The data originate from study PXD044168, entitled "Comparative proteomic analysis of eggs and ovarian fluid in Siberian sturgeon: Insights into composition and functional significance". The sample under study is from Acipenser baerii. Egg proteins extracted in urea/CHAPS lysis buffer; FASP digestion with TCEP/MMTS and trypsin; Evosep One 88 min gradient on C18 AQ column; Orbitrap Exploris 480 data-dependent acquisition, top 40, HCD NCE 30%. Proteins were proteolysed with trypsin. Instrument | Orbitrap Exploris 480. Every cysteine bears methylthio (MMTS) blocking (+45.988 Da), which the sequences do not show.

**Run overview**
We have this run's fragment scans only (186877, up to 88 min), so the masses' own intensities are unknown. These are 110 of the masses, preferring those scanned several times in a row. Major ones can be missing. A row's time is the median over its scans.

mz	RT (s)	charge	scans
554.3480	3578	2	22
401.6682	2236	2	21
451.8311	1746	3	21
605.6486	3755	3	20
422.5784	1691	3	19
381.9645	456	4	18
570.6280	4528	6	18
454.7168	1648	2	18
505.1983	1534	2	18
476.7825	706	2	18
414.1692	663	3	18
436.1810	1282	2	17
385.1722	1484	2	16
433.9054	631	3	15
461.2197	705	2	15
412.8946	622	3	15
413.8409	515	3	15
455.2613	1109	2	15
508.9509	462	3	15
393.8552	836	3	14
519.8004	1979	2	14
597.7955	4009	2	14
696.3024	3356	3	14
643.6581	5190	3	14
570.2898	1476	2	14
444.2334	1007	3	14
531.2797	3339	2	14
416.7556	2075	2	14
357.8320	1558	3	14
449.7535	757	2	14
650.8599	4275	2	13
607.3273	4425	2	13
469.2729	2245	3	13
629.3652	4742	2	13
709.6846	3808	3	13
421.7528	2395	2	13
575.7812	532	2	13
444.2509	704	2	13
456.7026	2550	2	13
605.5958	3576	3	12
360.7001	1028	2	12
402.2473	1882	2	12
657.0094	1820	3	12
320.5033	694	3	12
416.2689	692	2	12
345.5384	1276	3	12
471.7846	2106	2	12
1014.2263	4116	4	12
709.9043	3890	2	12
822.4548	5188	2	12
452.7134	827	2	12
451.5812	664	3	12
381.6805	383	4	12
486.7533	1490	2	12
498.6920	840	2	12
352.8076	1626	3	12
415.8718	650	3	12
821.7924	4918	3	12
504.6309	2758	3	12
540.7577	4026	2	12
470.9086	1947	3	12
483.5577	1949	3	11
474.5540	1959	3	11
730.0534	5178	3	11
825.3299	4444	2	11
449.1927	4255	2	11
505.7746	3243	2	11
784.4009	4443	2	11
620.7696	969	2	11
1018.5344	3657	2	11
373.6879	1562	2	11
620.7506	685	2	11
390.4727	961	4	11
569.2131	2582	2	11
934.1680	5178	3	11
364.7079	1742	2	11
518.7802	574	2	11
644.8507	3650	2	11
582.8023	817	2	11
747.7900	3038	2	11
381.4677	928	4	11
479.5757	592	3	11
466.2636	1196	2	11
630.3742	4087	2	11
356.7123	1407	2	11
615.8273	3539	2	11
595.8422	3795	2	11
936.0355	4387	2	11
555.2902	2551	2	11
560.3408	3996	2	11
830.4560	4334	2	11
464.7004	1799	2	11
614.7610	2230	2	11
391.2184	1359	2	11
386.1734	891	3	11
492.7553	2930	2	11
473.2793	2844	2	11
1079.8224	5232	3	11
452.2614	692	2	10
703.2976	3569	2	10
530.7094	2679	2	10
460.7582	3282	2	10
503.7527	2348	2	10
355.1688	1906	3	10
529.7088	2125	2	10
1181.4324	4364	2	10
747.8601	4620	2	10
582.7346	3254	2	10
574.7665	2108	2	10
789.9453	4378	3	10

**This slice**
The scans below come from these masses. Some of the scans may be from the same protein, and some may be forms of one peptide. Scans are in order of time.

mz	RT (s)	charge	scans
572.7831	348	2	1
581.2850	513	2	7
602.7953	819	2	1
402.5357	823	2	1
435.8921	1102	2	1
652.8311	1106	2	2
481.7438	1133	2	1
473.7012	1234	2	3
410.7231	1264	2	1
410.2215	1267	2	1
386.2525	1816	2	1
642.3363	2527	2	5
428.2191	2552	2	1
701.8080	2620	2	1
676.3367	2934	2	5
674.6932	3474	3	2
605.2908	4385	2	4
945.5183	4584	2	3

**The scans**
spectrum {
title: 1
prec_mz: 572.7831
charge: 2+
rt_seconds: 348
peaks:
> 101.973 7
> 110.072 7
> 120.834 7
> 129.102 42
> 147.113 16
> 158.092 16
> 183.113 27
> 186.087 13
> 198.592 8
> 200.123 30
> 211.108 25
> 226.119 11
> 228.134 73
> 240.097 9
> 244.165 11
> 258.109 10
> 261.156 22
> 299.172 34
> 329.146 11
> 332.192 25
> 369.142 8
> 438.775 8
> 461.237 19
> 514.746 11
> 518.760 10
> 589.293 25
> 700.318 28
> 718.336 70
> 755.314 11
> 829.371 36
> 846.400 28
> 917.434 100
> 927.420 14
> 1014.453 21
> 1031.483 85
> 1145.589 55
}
Top hit: INAQEQEANK
Chance of being right: 0.99
Lower-ranked matches: none
Source protein: ATP synthase subunit d, mitochondrial (EOD39_7314, A0A444U796, Acipenser ruthenus)
Fragment assignments: y1-H2O 129.102; y1 147.113; int(NA-CO) 158.092; int(NA) 186.087; b2-NH3 211.108; b2 228.134; int(QE-H2O) 240.097; int(QE) 258.109; y2 261.156; b3 299.172; int(AQE) 329.146; y3 332.192; y4 461.237; y5 589.293; y6 718.336; y7-NH3 829.371; y7 846.400; y8 917.434; y9-NH3 1014.453; y9 1031.483

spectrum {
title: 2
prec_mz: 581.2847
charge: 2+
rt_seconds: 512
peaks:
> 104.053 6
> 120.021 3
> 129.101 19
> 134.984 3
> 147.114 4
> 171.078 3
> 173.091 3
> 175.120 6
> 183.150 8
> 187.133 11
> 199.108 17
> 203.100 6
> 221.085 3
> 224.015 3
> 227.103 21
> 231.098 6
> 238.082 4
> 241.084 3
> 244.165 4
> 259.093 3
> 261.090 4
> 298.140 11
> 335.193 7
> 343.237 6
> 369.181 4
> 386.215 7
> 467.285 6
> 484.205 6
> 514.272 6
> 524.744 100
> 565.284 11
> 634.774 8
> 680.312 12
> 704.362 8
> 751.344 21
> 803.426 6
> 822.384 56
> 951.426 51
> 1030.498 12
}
Top hit: IPEAADTETSK
Chance of being right: 0.99
Lower-ranked matches: none
Source protein: ATP synthase subunit d, mitochondrial (EOD39_7314, A0A444U796, Acipenser ruthenus)
Fragment assignments: y1-H2O 129.101; y1 147.114; a2 183.150; int(PE-CO) 199.108; int(PE) 227.103; int(TE) 231.098; int(PEA) 298.140; y3 335.193; int(PEAAD) 484.205; y10^2+ 524.744; y5 565.284; y6 680.312; y7 751.344; y8 822.384; y9 951.426

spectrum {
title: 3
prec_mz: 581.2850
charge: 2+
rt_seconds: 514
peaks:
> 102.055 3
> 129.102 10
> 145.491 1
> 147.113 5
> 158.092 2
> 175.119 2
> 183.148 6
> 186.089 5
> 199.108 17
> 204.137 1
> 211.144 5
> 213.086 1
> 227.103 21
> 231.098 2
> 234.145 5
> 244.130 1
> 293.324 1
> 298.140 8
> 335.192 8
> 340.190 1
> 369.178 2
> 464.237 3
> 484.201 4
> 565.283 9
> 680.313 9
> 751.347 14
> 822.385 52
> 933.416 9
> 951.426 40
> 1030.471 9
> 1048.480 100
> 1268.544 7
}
Same precursor as scan 2 and at about the same time. Shared peaks include scan 2's y1, y3, y5, y6, y7, y8 and y9.
Top hit: IPEAADTETSK
Chance of being right: 0.99
Lower-ranked matches: none
Source protein: ATP synthase subunit d, mitochondrial (EOD39_7314, A0A444U796, Acipenser ruthenus)
Fragment assignments: Imm-E 102.055; y1-H2O 129.102; y1 147.113; a2 183.148; int(PE-CO) 199.108; b2 211.144; int(TE-H2O) 213.086; int(PE) 227.103; int(TE) 231.098; y2 234.145; int(PEA) 298.140; y3 335.192; b3 340.190; int(PEAA) 369.178; y4 464.237; int(PEAAD) 484.201; y5 565.283; y6 680.313; y7 751.347; y8 822.385; y9-H2O 933.416; y9 951.426; y10-H2O 1030.471; y10 1048.480

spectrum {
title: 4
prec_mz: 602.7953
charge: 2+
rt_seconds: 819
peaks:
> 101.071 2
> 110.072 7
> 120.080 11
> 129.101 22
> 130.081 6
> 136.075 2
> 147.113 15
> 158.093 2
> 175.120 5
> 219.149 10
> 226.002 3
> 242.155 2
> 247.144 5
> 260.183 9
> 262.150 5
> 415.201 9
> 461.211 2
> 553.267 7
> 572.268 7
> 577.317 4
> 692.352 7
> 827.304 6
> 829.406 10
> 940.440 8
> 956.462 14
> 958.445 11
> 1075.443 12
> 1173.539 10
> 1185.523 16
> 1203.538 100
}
Top hit: VFEHDSTELK
Chance of being right: 0.99
Lower-ranked matches: none
Source protein: S-formylglutathione hydrolase (EOD39_14037, A0A662YM22, Acipenser ruthenus)
Fragment assignments: Imm-H 110.072; Imm-F 120.080; y1-H2O 129.101; y1 147.113; a2 219.149; b2 247.144; y7^2+ 415.201; y9^2+ 553.267; y5 577.317; y6 692.352; y7 829.406; y8-H2O 940.440; y8 958.445

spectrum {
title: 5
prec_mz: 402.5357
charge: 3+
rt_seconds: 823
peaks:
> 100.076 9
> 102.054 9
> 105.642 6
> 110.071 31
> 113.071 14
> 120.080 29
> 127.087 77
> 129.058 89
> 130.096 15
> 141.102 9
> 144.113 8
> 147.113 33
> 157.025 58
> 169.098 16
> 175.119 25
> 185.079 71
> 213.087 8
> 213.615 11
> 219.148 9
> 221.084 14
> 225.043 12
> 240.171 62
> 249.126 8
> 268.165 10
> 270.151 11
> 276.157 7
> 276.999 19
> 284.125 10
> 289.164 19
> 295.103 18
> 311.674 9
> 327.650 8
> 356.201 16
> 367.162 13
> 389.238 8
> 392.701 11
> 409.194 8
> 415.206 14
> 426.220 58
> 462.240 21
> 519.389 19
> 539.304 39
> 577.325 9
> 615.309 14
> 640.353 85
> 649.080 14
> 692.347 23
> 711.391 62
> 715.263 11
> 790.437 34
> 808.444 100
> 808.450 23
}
Top hit: VFEHDSTELK via the M+1 peak
Chance of being right: 0.60
Lower-ranked matches: none
Source protein: S-formylglutathione hydrolase (EOD39_14037, A0A662YM22, Acipenser ruthenus), if the peptide is right
Fragment assignments: Imm-E 102.054; Imm-H 110.071; Imm-F 120.080; y1 147.113; a2 219.148; y5^2+ 289.164; y3 389.238; y7^2+ 415.206; y5 577.325; y6 692.347

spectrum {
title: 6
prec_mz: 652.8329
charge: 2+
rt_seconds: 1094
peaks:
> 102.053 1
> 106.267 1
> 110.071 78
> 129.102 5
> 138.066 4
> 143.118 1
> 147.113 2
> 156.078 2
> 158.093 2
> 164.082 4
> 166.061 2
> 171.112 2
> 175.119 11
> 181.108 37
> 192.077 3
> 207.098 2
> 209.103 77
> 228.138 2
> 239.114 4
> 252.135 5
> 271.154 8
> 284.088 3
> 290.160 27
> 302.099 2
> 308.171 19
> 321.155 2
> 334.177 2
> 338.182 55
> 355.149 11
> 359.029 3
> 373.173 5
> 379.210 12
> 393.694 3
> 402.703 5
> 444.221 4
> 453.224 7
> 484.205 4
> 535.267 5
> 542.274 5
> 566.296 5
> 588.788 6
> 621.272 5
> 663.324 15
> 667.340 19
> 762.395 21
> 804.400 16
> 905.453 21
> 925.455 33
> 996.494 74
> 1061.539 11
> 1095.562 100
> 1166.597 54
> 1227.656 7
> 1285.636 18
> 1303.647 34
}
Top hit: HAVAYVQASMAR via the M+1 peak
Chance of being right: 0.99
Lower-ranked matches: none
Source protein: ATP synthase subunit d, mitochondrial (EOD39_7314, A0A444U796, Acipenser ruthenus)
Fragment assignments: Imm-H 110.071; int(AV-CO) 143.118; y1-NH3 158.093; int(AV) 171.112; y1 175.119; a2 181.108; b2 209.103; b3-H2O 290.160; b3 308.171; int(VAY) 334.177; b4 379.210; y5 535.267; b5 542.274; y6 663.324; y7 762.395; y8 925.455; y9 996.494; y10 1095.562; y11 1166.597

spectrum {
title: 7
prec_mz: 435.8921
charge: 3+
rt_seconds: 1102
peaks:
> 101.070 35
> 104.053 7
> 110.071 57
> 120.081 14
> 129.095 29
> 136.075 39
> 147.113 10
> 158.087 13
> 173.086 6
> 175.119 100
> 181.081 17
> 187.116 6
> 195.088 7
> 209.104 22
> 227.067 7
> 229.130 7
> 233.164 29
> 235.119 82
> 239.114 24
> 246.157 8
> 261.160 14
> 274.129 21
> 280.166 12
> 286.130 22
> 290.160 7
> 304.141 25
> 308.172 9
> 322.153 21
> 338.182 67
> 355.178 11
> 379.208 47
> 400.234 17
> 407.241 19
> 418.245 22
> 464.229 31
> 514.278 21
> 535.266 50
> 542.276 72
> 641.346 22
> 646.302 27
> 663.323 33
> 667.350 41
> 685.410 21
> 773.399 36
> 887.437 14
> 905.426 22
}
Top hit: HAVAYVQASMAR via the M+2 peak
Chance of being right: 0.99
Lower-ranked matches: none
Source protein: ATP synthase subunit d, mitochondrial (EOD39_7314, A0A444U796, Acipenser ruthenus)
Fragment assignments: Imm-Q 101.070; Imm-M 104.053; Imm-H 110.071; Imm-Y 136.075; y1 175.119; b2 209.104; y2-NH3 229.130; y2 246.157; b3-H2O 290.160; b3 308.172; b4 379.208; y4 464.229; a5 514.278; y5 535.266; b5 542.276; b6 641.346; y6-NH3 646.302; y6 663.323

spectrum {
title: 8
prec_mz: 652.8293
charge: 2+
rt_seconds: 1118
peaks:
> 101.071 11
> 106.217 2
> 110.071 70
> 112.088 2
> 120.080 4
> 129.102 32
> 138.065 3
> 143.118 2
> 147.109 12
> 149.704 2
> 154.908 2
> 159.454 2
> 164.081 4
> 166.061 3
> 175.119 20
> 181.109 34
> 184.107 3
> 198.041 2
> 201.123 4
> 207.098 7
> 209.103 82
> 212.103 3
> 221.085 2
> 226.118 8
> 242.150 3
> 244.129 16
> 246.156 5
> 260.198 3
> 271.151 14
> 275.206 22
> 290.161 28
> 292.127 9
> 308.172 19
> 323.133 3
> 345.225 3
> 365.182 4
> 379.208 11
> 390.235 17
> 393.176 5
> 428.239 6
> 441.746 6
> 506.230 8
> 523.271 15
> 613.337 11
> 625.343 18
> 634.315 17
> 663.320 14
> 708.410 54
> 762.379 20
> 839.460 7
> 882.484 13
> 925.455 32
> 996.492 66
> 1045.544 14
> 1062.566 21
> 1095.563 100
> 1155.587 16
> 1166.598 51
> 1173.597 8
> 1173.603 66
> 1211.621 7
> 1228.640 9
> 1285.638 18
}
Top hit: HAVAYVQASMAR via the M+1 peak
Chance of being right: 0.90
Lower-ranked matches: none
Source protein: ATP synthase subunit d, mitochondrial (EOD39_7314, A0A444U796, Acipenser ruthenus)
Fragment assignments: Imm-Q 101.071; Imm-H 110.071; Imm-R-NH3 112.088; y1 175.119; a2 181.109; b2 209.103; int(AVA) 242.150; y2 246.156; b3-H2O 290.161; b3 308.172; b4 379.208; y6 663.320; y8 925.455; y9 996.492; y10 1095.563; y11 1166.598

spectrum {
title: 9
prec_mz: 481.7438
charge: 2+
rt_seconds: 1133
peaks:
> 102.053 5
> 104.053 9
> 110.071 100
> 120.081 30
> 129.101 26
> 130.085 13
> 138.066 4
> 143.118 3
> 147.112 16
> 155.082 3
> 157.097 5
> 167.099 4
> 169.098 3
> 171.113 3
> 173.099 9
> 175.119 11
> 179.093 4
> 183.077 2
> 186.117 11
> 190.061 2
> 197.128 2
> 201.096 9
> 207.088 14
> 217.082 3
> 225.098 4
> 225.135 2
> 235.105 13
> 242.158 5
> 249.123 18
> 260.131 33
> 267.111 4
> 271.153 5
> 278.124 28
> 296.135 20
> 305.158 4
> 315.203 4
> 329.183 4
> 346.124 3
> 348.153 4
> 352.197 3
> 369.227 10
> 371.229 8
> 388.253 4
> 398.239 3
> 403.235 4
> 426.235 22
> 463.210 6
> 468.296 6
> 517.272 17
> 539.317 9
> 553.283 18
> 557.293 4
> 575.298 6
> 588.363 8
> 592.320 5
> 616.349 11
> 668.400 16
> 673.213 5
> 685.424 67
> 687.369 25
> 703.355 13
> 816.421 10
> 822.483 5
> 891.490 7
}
Top hit: no confident match

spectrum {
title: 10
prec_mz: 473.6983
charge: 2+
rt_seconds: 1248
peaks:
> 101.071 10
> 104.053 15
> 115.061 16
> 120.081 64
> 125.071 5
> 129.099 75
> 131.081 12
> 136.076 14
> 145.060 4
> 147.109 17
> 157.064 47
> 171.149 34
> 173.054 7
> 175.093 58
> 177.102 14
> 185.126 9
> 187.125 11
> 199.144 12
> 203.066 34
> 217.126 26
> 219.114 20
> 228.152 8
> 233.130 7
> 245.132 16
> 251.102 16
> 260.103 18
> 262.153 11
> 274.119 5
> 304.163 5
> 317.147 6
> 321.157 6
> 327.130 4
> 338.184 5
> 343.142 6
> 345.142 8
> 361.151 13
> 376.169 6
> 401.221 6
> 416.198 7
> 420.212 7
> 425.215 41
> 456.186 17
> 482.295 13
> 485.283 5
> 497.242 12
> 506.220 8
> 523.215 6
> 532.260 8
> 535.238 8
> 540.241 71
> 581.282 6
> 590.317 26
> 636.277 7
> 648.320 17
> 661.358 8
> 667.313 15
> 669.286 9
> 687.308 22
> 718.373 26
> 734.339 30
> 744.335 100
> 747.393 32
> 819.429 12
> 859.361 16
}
Top hit: SDGFDSYR
Chance of being right: 0.99
Lower-ranked matches: none
Source protein: DNA sliding clamp PCNA (pcna, A0AAD8FUU1, Acipenser oxyrinchus)
Fragment assignments: Imm-F 120.081; Imm-Y 136.076; b2 203.066; y2-NH3 321.157; y2 338.184; y3 425.215; y4-NH3 523.215; y4 540.241; y5 687.308; y6 744.335; y7 859.361
Likely interfering peptide: VVVLDGDTK (2+), giving b2 199.144; y4 420.212; y5 535.238; y6 648.320; y7 747.393

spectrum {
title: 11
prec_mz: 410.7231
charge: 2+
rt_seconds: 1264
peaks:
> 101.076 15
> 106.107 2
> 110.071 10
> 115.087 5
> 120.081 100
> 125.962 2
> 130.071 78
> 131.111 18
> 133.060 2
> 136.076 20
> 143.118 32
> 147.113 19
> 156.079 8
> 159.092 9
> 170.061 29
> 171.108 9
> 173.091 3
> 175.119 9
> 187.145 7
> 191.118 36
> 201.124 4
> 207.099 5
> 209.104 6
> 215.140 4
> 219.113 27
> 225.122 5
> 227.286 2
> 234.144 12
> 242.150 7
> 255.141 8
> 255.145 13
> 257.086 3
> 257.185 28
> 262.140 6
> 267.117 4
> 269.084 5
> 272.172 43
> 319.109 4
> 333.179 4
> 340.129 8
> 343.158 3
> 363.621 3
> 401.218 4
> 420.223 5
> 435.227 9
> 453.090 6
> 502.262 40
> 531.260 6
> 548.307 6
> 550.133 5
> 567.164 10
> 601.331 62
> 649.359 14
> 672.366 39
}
Top hit: FAVTEPR via the M+1 peak
Chance of being right: 0.99
Lower-ranked matches: none
Source protein: Cytochrome c oxidase subunit 6C-1-like (AOXY_G26491, A0AAD8CT98, Acipenser oxyrinchus)
Fragment assignments: Imm-F 120.081; y1 175.119; a2 191.118; int(VT) 201.124; b2 219.113; y2-NH3 255.145; y2 272.172; y3 401.218; y4 502.262; y5 601.331; y6 672.366

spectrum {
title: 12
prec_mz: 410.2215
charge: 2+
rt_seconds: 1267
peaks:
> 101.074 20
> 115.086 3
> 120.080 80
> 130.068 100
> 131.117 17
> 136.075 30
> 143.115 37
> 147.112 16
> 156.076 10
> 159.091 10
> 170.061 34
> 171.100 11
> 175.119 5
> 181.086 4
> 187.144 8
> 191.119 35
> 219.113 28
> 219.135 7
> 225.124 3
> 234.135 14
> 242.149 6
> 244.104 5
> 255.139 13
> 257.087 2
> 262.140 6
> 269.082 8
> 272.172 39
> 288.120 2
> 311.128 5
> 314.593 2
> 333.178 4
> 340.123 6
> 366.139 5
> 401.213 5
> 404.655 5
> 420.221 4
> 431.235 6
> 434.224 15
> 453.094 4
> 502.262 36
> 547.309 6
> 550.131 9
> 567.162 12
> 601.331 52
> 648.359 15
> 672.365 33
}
Top hit: FAVTEPR
Chance of being right: 0.99
Lower-ranked matches: none
Source protein: Cytochrome c oxidase subunit 6C-1-like (AOXY_G26491, A0AAD8CT98, Acipenser oxyrinchus)
Fragment assignments: Imm-F 120.080; y1 175.119; a2 191.119; b2 219.113; y2 272.172; y3 401.213; y4 502.262; y5 601.331; y6 672.365

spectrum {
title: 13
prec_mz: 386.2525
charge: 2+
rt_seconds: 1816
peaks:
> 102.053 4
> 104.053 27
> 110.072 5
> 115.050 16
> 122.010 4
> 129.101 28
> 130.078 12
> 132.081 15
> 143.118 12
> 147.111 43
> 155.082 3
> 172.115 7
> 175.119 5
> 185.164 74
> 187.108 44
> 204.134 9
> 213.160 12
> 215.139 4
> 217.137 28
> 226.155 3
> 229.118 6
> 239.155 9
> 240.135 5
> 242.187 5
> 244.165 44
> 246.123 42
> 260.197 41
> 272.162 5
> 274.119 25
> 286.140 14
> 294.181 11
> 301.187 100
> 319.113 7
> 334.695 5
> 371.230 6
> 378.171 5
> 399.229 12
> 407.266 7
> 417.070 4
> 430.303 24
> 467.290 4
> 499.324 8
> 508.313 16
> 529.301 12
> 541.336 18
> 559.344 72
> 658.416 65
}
Top hit: IVEGILK
Chance of being right: 0.80
Lower-ranked matches: IVDAILK (0.15)
Source protein: Transcription elongation factor B polypeptide 2 (EOD39_17095, A0A444V4A4, Acipenser ruthenus), if the peptide is right
Fragment assignments for the first candidate: y1-H2O 129.101; y1 147.111; a2 185.164; b2 213.160; y2-H2O 242.187; y2 260.197; int(VEG) 286.140; a4 371.230; b4 399.229; y4 430.303; y5-H2O 541.336; y5 559.344; y6 658.416

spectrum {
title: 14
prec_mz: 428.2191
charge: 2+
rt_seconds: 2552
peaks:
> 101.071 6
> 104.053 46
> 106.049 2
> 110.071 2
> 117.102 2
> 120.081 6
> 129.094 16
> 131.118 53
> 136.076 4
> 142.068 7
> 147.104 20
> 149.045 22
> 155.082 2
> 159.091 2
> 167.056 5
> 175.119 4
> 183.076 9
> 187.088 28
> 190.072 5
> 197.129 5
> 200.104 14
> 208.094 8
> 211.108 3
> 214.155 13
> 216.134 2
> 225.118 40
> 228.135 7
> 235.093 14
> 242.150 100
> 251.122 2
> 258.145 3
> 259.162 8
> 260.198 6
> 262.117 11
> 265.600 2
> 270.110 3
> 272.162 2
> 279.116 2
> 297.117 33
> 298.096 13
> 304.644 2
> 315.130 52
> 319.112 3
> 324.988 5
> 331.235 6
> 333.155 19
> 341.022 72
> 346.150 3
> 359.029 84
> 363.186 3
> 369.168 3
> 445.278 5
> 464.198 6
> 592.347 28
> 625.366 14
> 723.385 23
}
Top hit: MMFNALK via the M+1 peak
Chance of being right: 0.85
Lower-ranked matches: none
Source protein: ATP synthase subunit d, mitochondrial (EOD39_7314, A0A444U796, Acipenser ruthenus)
Fragment assignments: Imm-M 104.053; Imm-F 120.081; a2 235.093; y2 260.198; y3 331.235; y4 445.278; y5 592.347; y6 723.385

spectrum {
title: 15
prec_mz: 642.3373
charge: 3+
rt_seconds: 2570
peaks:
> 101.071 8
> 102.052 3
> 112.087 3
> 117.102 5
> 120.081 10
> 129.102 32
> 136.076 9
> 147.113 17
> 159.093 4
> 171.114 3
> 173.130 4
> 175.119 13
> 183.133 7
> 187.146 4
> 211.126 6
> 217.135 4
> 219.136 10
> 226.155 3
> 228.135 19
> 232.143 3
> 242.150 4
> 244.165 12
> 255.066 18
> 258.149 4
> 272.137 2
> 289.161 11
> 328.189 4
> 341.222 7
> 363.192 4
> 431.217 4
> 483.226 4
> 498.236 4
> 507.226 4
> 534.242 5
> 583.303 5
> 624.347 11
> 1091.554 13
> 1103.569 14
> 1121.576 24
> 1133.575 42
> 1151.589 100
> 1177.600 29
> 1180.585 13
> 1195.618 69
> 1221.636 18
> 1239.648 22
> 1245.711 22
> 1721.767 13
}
Top hit: no peptide assigned

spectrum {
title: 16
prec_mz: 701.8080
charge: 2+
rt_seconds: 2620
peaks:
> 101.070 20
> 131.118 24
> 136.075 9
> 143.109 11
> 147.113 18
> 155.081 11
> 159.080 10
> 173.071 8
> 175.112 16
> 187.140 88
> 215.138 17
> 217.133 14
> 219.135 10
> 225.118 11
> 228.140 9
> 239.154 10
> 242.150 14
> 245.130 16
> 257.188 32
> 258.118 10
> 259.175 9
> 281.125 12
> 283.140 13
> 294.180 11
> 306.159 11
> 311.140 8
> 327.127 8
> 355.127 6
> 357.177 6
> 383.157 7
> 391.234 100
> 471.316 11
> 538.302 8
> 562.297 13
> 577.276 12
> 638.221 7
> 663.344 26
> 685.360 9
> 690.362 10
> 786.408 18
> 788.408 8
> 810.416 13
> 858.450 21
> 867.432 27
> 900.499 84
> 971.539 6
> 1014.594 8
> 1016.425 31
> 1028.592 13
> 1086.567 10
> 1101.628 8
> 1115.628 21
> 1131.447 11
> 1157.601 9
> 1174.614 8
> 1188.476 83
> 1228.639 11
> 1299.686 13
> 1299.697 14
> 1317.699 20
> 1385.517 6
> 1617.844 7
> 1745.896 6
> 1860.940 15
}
Top hit: TLGDCGFTSQTAR
Chance of being right: 0.99
Lower-ranked matches: none
Source protein: Transcription elongation factor B polypeptide 2 (EOD39_17095, A0A444V4A4, Acipenser ruthenus)
Fragment assignments: Imm-Q 101.070; b2 215.138; y5 562.297; y6 663.344; y7 810.416; y8 867.432; y9 1016.425; y10 1131.447; y11 1188.476

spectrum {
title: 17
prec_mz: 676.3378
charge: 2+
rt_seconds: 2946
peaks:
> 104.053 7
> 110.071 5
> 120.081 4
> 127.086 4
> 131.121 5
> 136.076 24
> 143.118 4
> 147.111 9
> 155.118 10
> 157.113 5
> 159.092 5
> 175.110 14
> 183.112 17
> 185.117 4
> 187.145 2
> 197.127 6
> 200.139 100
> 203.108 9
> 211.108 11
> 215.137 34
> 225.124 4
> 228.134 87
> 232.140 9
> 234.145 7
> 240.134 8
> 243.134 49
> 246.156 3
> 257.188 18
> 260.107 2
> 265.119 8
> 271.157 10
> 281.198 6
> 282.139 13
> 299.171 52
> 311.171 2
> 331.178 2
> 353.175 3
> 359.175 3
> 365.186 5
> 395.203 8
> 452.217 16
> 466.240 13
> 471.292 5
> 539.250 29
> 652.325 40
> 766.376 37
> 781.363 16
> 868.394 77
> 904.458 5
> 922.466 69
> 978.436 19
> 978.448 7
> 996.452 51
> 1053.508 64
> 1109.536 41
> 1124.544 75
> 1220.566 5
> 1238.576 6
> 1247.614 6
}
Top hit: NLAMGVNLSSMSK
Chance of being right: 0.99
Lower-ranked matches: none
Source protein: DNA sliding clamp PCNA (pcna, A0AAD8FUU1, Acipenser oxyrinchus)
Fragment assignments: Imm-M 104.053; y1 147.111; a2 200.139; b2-NH3 211.108; b2 228.134; y2 234.145; int(AMG) 260.107; b3 299.171; int(AMGV) 359.175; y3 365.186; y4 452.217; y5 539.250; y7 766.376; y9-H2O 904.458; y9 922.466; y10 1053.508; y11 1124.544
Likely interfering peptide: LEIQSEWAYGR (2+), giving y2 232.140; b2 243.134; y3 395.203; y4 466.240; y5 652.325; y6 781.363; y7 868.394; y8 996.452; y9 1109.536; y10 1238.576

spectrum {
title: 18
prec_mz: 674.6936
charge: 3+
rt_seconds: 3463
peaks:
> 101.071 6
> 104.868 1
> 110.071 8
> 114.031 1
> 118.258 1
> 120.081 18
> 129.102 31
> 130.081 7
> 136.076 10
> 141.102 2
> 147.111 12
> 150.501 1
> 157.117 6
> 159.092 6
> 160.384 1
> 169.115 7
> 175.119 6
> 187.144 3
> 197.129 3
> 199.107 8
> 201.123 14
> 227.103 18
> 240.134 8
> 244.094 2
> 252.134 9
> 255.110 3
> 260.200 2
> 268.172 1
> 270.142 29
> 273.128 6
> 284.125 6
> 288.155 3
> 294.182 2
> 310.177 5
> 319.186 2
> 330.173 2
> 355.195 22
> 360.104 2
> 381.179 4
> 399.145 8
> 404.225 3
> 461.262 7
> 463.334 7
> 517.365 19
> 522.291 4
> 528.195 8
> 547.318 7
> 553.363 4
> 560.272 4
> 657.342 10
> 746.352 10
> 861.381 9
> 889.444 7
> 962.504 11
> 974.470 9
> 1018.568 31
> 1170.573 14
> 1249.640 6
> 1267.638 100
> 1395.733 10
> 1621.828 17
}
Top hit: LSSLPEKPPVIDWSYYK
Chance of being right: 0.99
Lower-ranked matches: none
Source protein: ATP synthase subunit d, mitochondrial (EOD39_7314, A0A444U796, Acipenser ruthenus)
Fragment assignments: y1-H2O 129.102; Imm-Y 136.076; y1 147.111; Imm-W 159.092; int(PV) 197.129; int(PE-CO) 199.107; b2 201.123; int(PE) 227.103; b3-H2O 270.142; b3 288.155; int(PPV) 294.182; y2 310.177; int(PEK) 355.195; int(PPVID) 522.291; y4 560.272; y5 746.352; y6 861.381; y7 974.470; y9 1170.573; y10-H2O 1249.640; y10 1267.638; y11 1395.733; y13 1621.828

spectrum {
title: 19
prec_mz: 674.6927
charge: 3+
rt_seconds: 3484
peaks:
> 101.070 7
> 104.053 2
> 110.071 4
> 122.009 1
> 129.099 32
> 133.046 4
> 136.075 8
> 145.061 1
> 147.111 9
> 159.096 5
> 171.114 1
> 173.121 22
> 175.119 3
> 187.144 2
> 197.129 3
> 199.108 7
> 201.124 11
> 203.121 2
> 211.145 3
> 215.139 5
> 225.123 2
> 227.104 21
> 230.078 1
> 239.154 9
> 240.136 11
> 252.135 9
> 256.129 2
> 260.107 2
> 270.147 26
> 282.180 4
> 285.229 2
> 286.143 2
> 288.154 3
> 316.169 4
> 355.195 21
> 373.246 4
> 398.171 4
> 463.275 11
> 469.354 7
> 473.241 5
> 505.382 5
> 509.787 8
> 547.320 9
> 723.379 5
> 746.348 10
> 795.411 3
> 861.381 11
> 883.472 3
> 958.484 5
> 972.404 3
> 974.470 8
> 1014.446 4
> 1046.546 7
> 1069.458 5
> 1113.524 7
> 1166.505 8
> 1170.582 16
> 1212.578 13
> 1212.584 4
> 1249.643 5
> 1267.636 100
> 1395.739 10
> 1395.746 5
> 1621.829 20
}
The same precursor as scan 18 and at about the same time. Recurring here: that scan's y1, y5, y6, y7, y9, y10, y11 and y13.
Top hit: LSSLPEKPPVIDWSYYK
Chance of being right: 0.99
Lower-ranked matches: none
Source protein: ATP synthase subunit d, mitochondrial (EOD39_7314, A0A444U796, Acipenser ruthenus)
Fragment assignments: Imm-Y 136.075; y1 147.111; int(PV) 197.129; int(PE-CO) 199.108; b2 201.124; int(LP) 211.145; int(PE) 227.104; b3-H2O 270.147; b3 288.154; int(PEK) 355.195; y3 473.241; b13-NH3^2+ 723.379; y5 746.348; y6 861.381; y7 974.470; y9 1170.582; y10-H2O 1249.643; y10 1267.636; y11 1395.739; y13 1621.829

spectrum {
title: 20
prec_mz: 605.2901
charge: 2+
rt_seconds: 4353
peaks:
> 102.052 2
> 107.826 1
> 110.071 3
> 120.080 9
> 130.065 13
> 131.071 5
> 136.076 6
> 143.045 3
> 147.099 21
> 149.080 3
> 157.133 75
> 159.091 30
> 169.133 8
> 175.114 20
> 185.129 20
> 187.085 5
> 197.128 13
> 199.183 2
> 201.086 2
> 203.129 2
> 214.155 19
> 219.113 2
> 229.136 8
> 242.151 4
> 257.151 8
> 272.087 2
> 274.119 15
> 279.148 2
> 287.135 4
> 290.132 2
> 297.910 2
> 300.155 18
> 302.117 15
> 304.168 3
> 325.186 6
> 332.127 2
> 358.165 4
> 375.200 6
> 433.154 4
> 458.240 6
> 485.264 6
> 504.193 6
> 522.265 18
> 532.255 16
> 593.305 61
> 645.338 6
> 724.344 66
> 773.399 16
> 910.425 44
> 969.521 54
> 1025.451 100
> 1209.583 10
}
Top hit: AIDWMAFAER
Chance of being right: 0.99
Lower-ranked matches: none
Source protein: ATP synthase subunit d, mitochondrial (EOD39_7314, A0A444U796, Acipenser ruthenus)
Fragment assignments: Imm-F 120.080; a2 157.133; Imm-W 159.091; b2 185.129; int(AE) 201.086; int(AF) 219.113; y2-NH3 287.135; b3 300.155; y3 375.200; int(DWM) 433.154; int(DWMA) 504.193; y4 522.265; y5 593.305; y6 724.344; y7 910.425; y8 1025.451

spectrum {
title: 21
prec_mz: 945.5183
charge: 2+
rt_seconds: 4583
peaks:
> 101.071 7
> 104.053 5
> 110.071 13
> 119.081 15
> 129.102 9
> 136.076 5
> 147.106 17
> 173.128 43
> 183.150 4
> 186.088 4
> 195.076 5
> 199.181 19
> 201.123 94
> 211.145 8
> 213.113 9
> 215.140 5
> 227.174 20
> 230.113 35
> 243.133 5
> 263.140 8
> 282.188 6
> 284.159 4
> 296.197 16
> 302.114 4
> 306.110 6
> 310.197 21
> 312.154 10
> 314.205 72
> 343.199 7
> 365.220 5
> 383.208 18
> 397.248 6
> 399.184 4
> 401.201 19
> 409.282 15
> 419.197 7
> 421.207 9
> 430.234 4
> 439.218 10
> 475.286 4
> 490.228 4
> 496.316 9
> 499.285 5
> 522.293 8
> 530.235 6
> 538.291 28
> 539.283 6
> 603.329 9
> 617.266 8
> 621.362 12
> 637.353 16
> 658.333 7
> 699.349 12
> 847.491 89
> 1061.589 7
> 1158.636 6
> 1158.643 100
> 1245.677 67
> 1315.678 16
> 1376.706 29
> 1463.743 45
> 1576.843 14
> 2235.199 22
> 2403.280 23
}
Top hit: TVILSMSPDVPLVVEYK
Chance of being right: 0.99
Lower-ranked matches: none
Source protein: DNA sliding clamp PCNA (pcna, A0AAD8FUU1, Acipenser oxyrinchus)
Fragment assignments: Imm-M 104.053; y1-H2O 129.102; Imm-Y 136.076; a2 173.128; int(PL-CO) 183.150; int(IL-CO) 199.181; b2 201.123; int(PL) 211.145; int(IL) 227.174; b3-H2O 296.197; int(SMS) 306.110; int(PDV) 312.154; b3 314.205; int(SPDV) 399.184; b4-H2O 409.282; int(LSMS) 419.197; y3-H2O 421.207; y3 439.218; b5-H2O 496.316; y9-H2O^2+ 522.293; y4 538.291; int(PDVPLV) 621.362; y5 637.353; y7 847.491; y9 1061.589; y10 1158.643; y11 1245.677; y12 1376.706; y13 1463.743; y14 1576.843

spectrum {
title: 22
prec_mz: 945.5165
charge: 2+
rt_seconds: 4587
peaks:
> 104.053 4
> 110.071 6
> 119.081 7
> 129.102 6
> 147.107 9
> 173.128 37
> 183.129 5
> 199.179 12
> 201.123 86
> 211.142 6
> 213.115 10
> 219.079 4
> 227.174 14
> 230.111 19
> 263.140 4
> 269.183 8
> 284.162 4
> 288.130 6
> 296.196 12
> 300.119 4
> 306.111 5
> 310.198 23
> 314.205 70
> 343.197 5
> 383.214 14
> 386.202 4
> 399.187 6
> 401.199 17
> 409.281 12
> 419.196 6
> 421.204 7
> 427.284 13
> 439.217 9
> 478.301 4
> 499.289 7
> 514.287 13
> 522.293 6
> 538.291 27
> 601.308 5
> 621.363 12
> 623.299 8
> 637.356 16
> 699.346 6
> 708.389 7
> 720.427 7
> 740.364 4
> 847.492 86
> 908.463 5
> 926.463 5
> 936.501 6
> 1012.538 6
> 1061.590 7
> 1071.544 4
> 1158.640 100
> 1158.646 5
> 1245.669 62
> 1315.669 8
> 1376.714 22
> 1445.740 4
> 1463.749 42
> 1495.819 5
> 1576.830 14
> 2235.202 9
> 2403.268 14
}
Same precursor as scan 21 and at about the same time. Recurring here: that scan's y5, y7, y9, y10, y11, y12, y13 and y14.
Top hit: TVILSMSPDVPLVVEYK
Chance of being right: 0.99
Lower-ranked matches: none
Source protein: DNA sliding clamp PCNA (pcna, A0AAD8FUU1, Acipenser oxyrinchus)
Fragment assignments: Imm-M 104.053; y1-H2O 129.102; a2 173.128; int(IL-CO) 199.179; b2 201.123; int(SM) 219.079; int(IL) 227.174; b3-H2O 296.196; int(SPD) 300.119; int(SMS) 306.111; b3 314.205; int(SPDV) 399.187; b4-H2O 409.281; int(LSMS) 419.196; y3-H2O 421.204; y3 439.217; y9-H2O^2+ 522.293; y4 538.291; int(PDVPLV) 621.363; y5 637.356; y7 847.492; b9-H2O 926.463; precursor-H2O^2+ 936.501; y9 1061.590; y10 1158.640; y11 1245.669; y12 1376.714; y13-H2O 1445.740; y13 1463.749; y14 1576.830

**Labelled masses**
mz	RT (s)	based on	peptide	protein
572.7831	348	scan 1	INAQEQEANK	ATP synthase subunit d, mitochondrial (A0A444U796)
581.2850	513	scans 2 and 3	IPEAADTETSK	ATP synthase subunit d, mitochondrial (A0A444U796)
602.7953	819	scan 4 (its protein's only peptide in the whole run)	VFEHDSTELK	S-formylglutathione hydrolase (A0A662YM22) (rests on one peptide)
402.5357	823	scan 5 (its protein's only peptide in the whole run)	VFEHDSTELK via the M+1 peak (uncertain)	S-formylglutathione hydrolase (A0A662YM22), if the peptide is right (rests on one peptide)
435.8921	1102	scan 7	HAVAYVQASMAR via the M+2 peak	ATP synthase subunit d, mitochondrial (A0A444U796)
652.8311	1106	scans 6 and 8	HAVAYVQASMAR via the M+1 peak	ATP synthase subunit d, mitochondrial (A0A444U796)
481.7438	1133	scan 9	unlabelled	-
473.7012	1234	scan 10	SDGFDSYR	pcna
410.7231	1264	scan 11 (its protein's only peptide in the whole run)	FAVTEPR via the M+1 peak	Cytochrome c oxidase subunit 6C-1-like (A0AAD8CT98) (rests on one peptide)
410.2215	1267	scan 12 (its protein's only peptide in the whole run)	FAVTEPR	Cytochrome c oxidase subunit 6C-1-like (A0AAD8CT98) (rests on one peptide)
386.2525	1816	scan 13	IVEGILK (uncertain)	Transcription elongation factor B polypeptide 2 (A0A444V4A4), if the peptide is right
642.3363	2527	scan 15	unlabelled	-
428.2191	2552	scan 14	MMFNALK via the M+1 peak	ATP synthase subunit d, mitochondrial (A0A444U796)
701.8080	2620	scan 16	TLGDCGFTSQTAR	Transcription elongation factor B polypeptide 2 (A0A444V4A4)
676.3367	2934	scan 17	NLAMGVNLSSMSK	pcna
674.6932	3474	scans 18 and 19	LSSLPEKPPVIDWSYYK	ATP synthase subunit d, mitochondrial (A0A444U796)
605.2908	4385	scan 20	AIDWMAFAER	ATP synthase subunit d, mitochondrial (A0A444U796)
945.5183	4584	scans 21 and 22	TVILSMSPDVPLVVEYK	pcna

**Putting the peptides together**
- Scans 1, 2, 3, 6, 7, 8, 14, 18, 19 and 20: 6 peptides of ATP synthase subunit d, mitochondrial (EOD39_7314, A0A444U796, Acipenser ruthenus). These scans cover residues 10-19, 26-32, 42-58 and 79-111 of its 161 residues.
- Scans 10, 17, 21 and 22: 3 peptides of DNA sliding clamp PCNA (pcna, A0AAD8FUU1, Acipenser oxyrinchus). These scans cover residues 54-61, 65-77 and 224-240 of its 260 residues.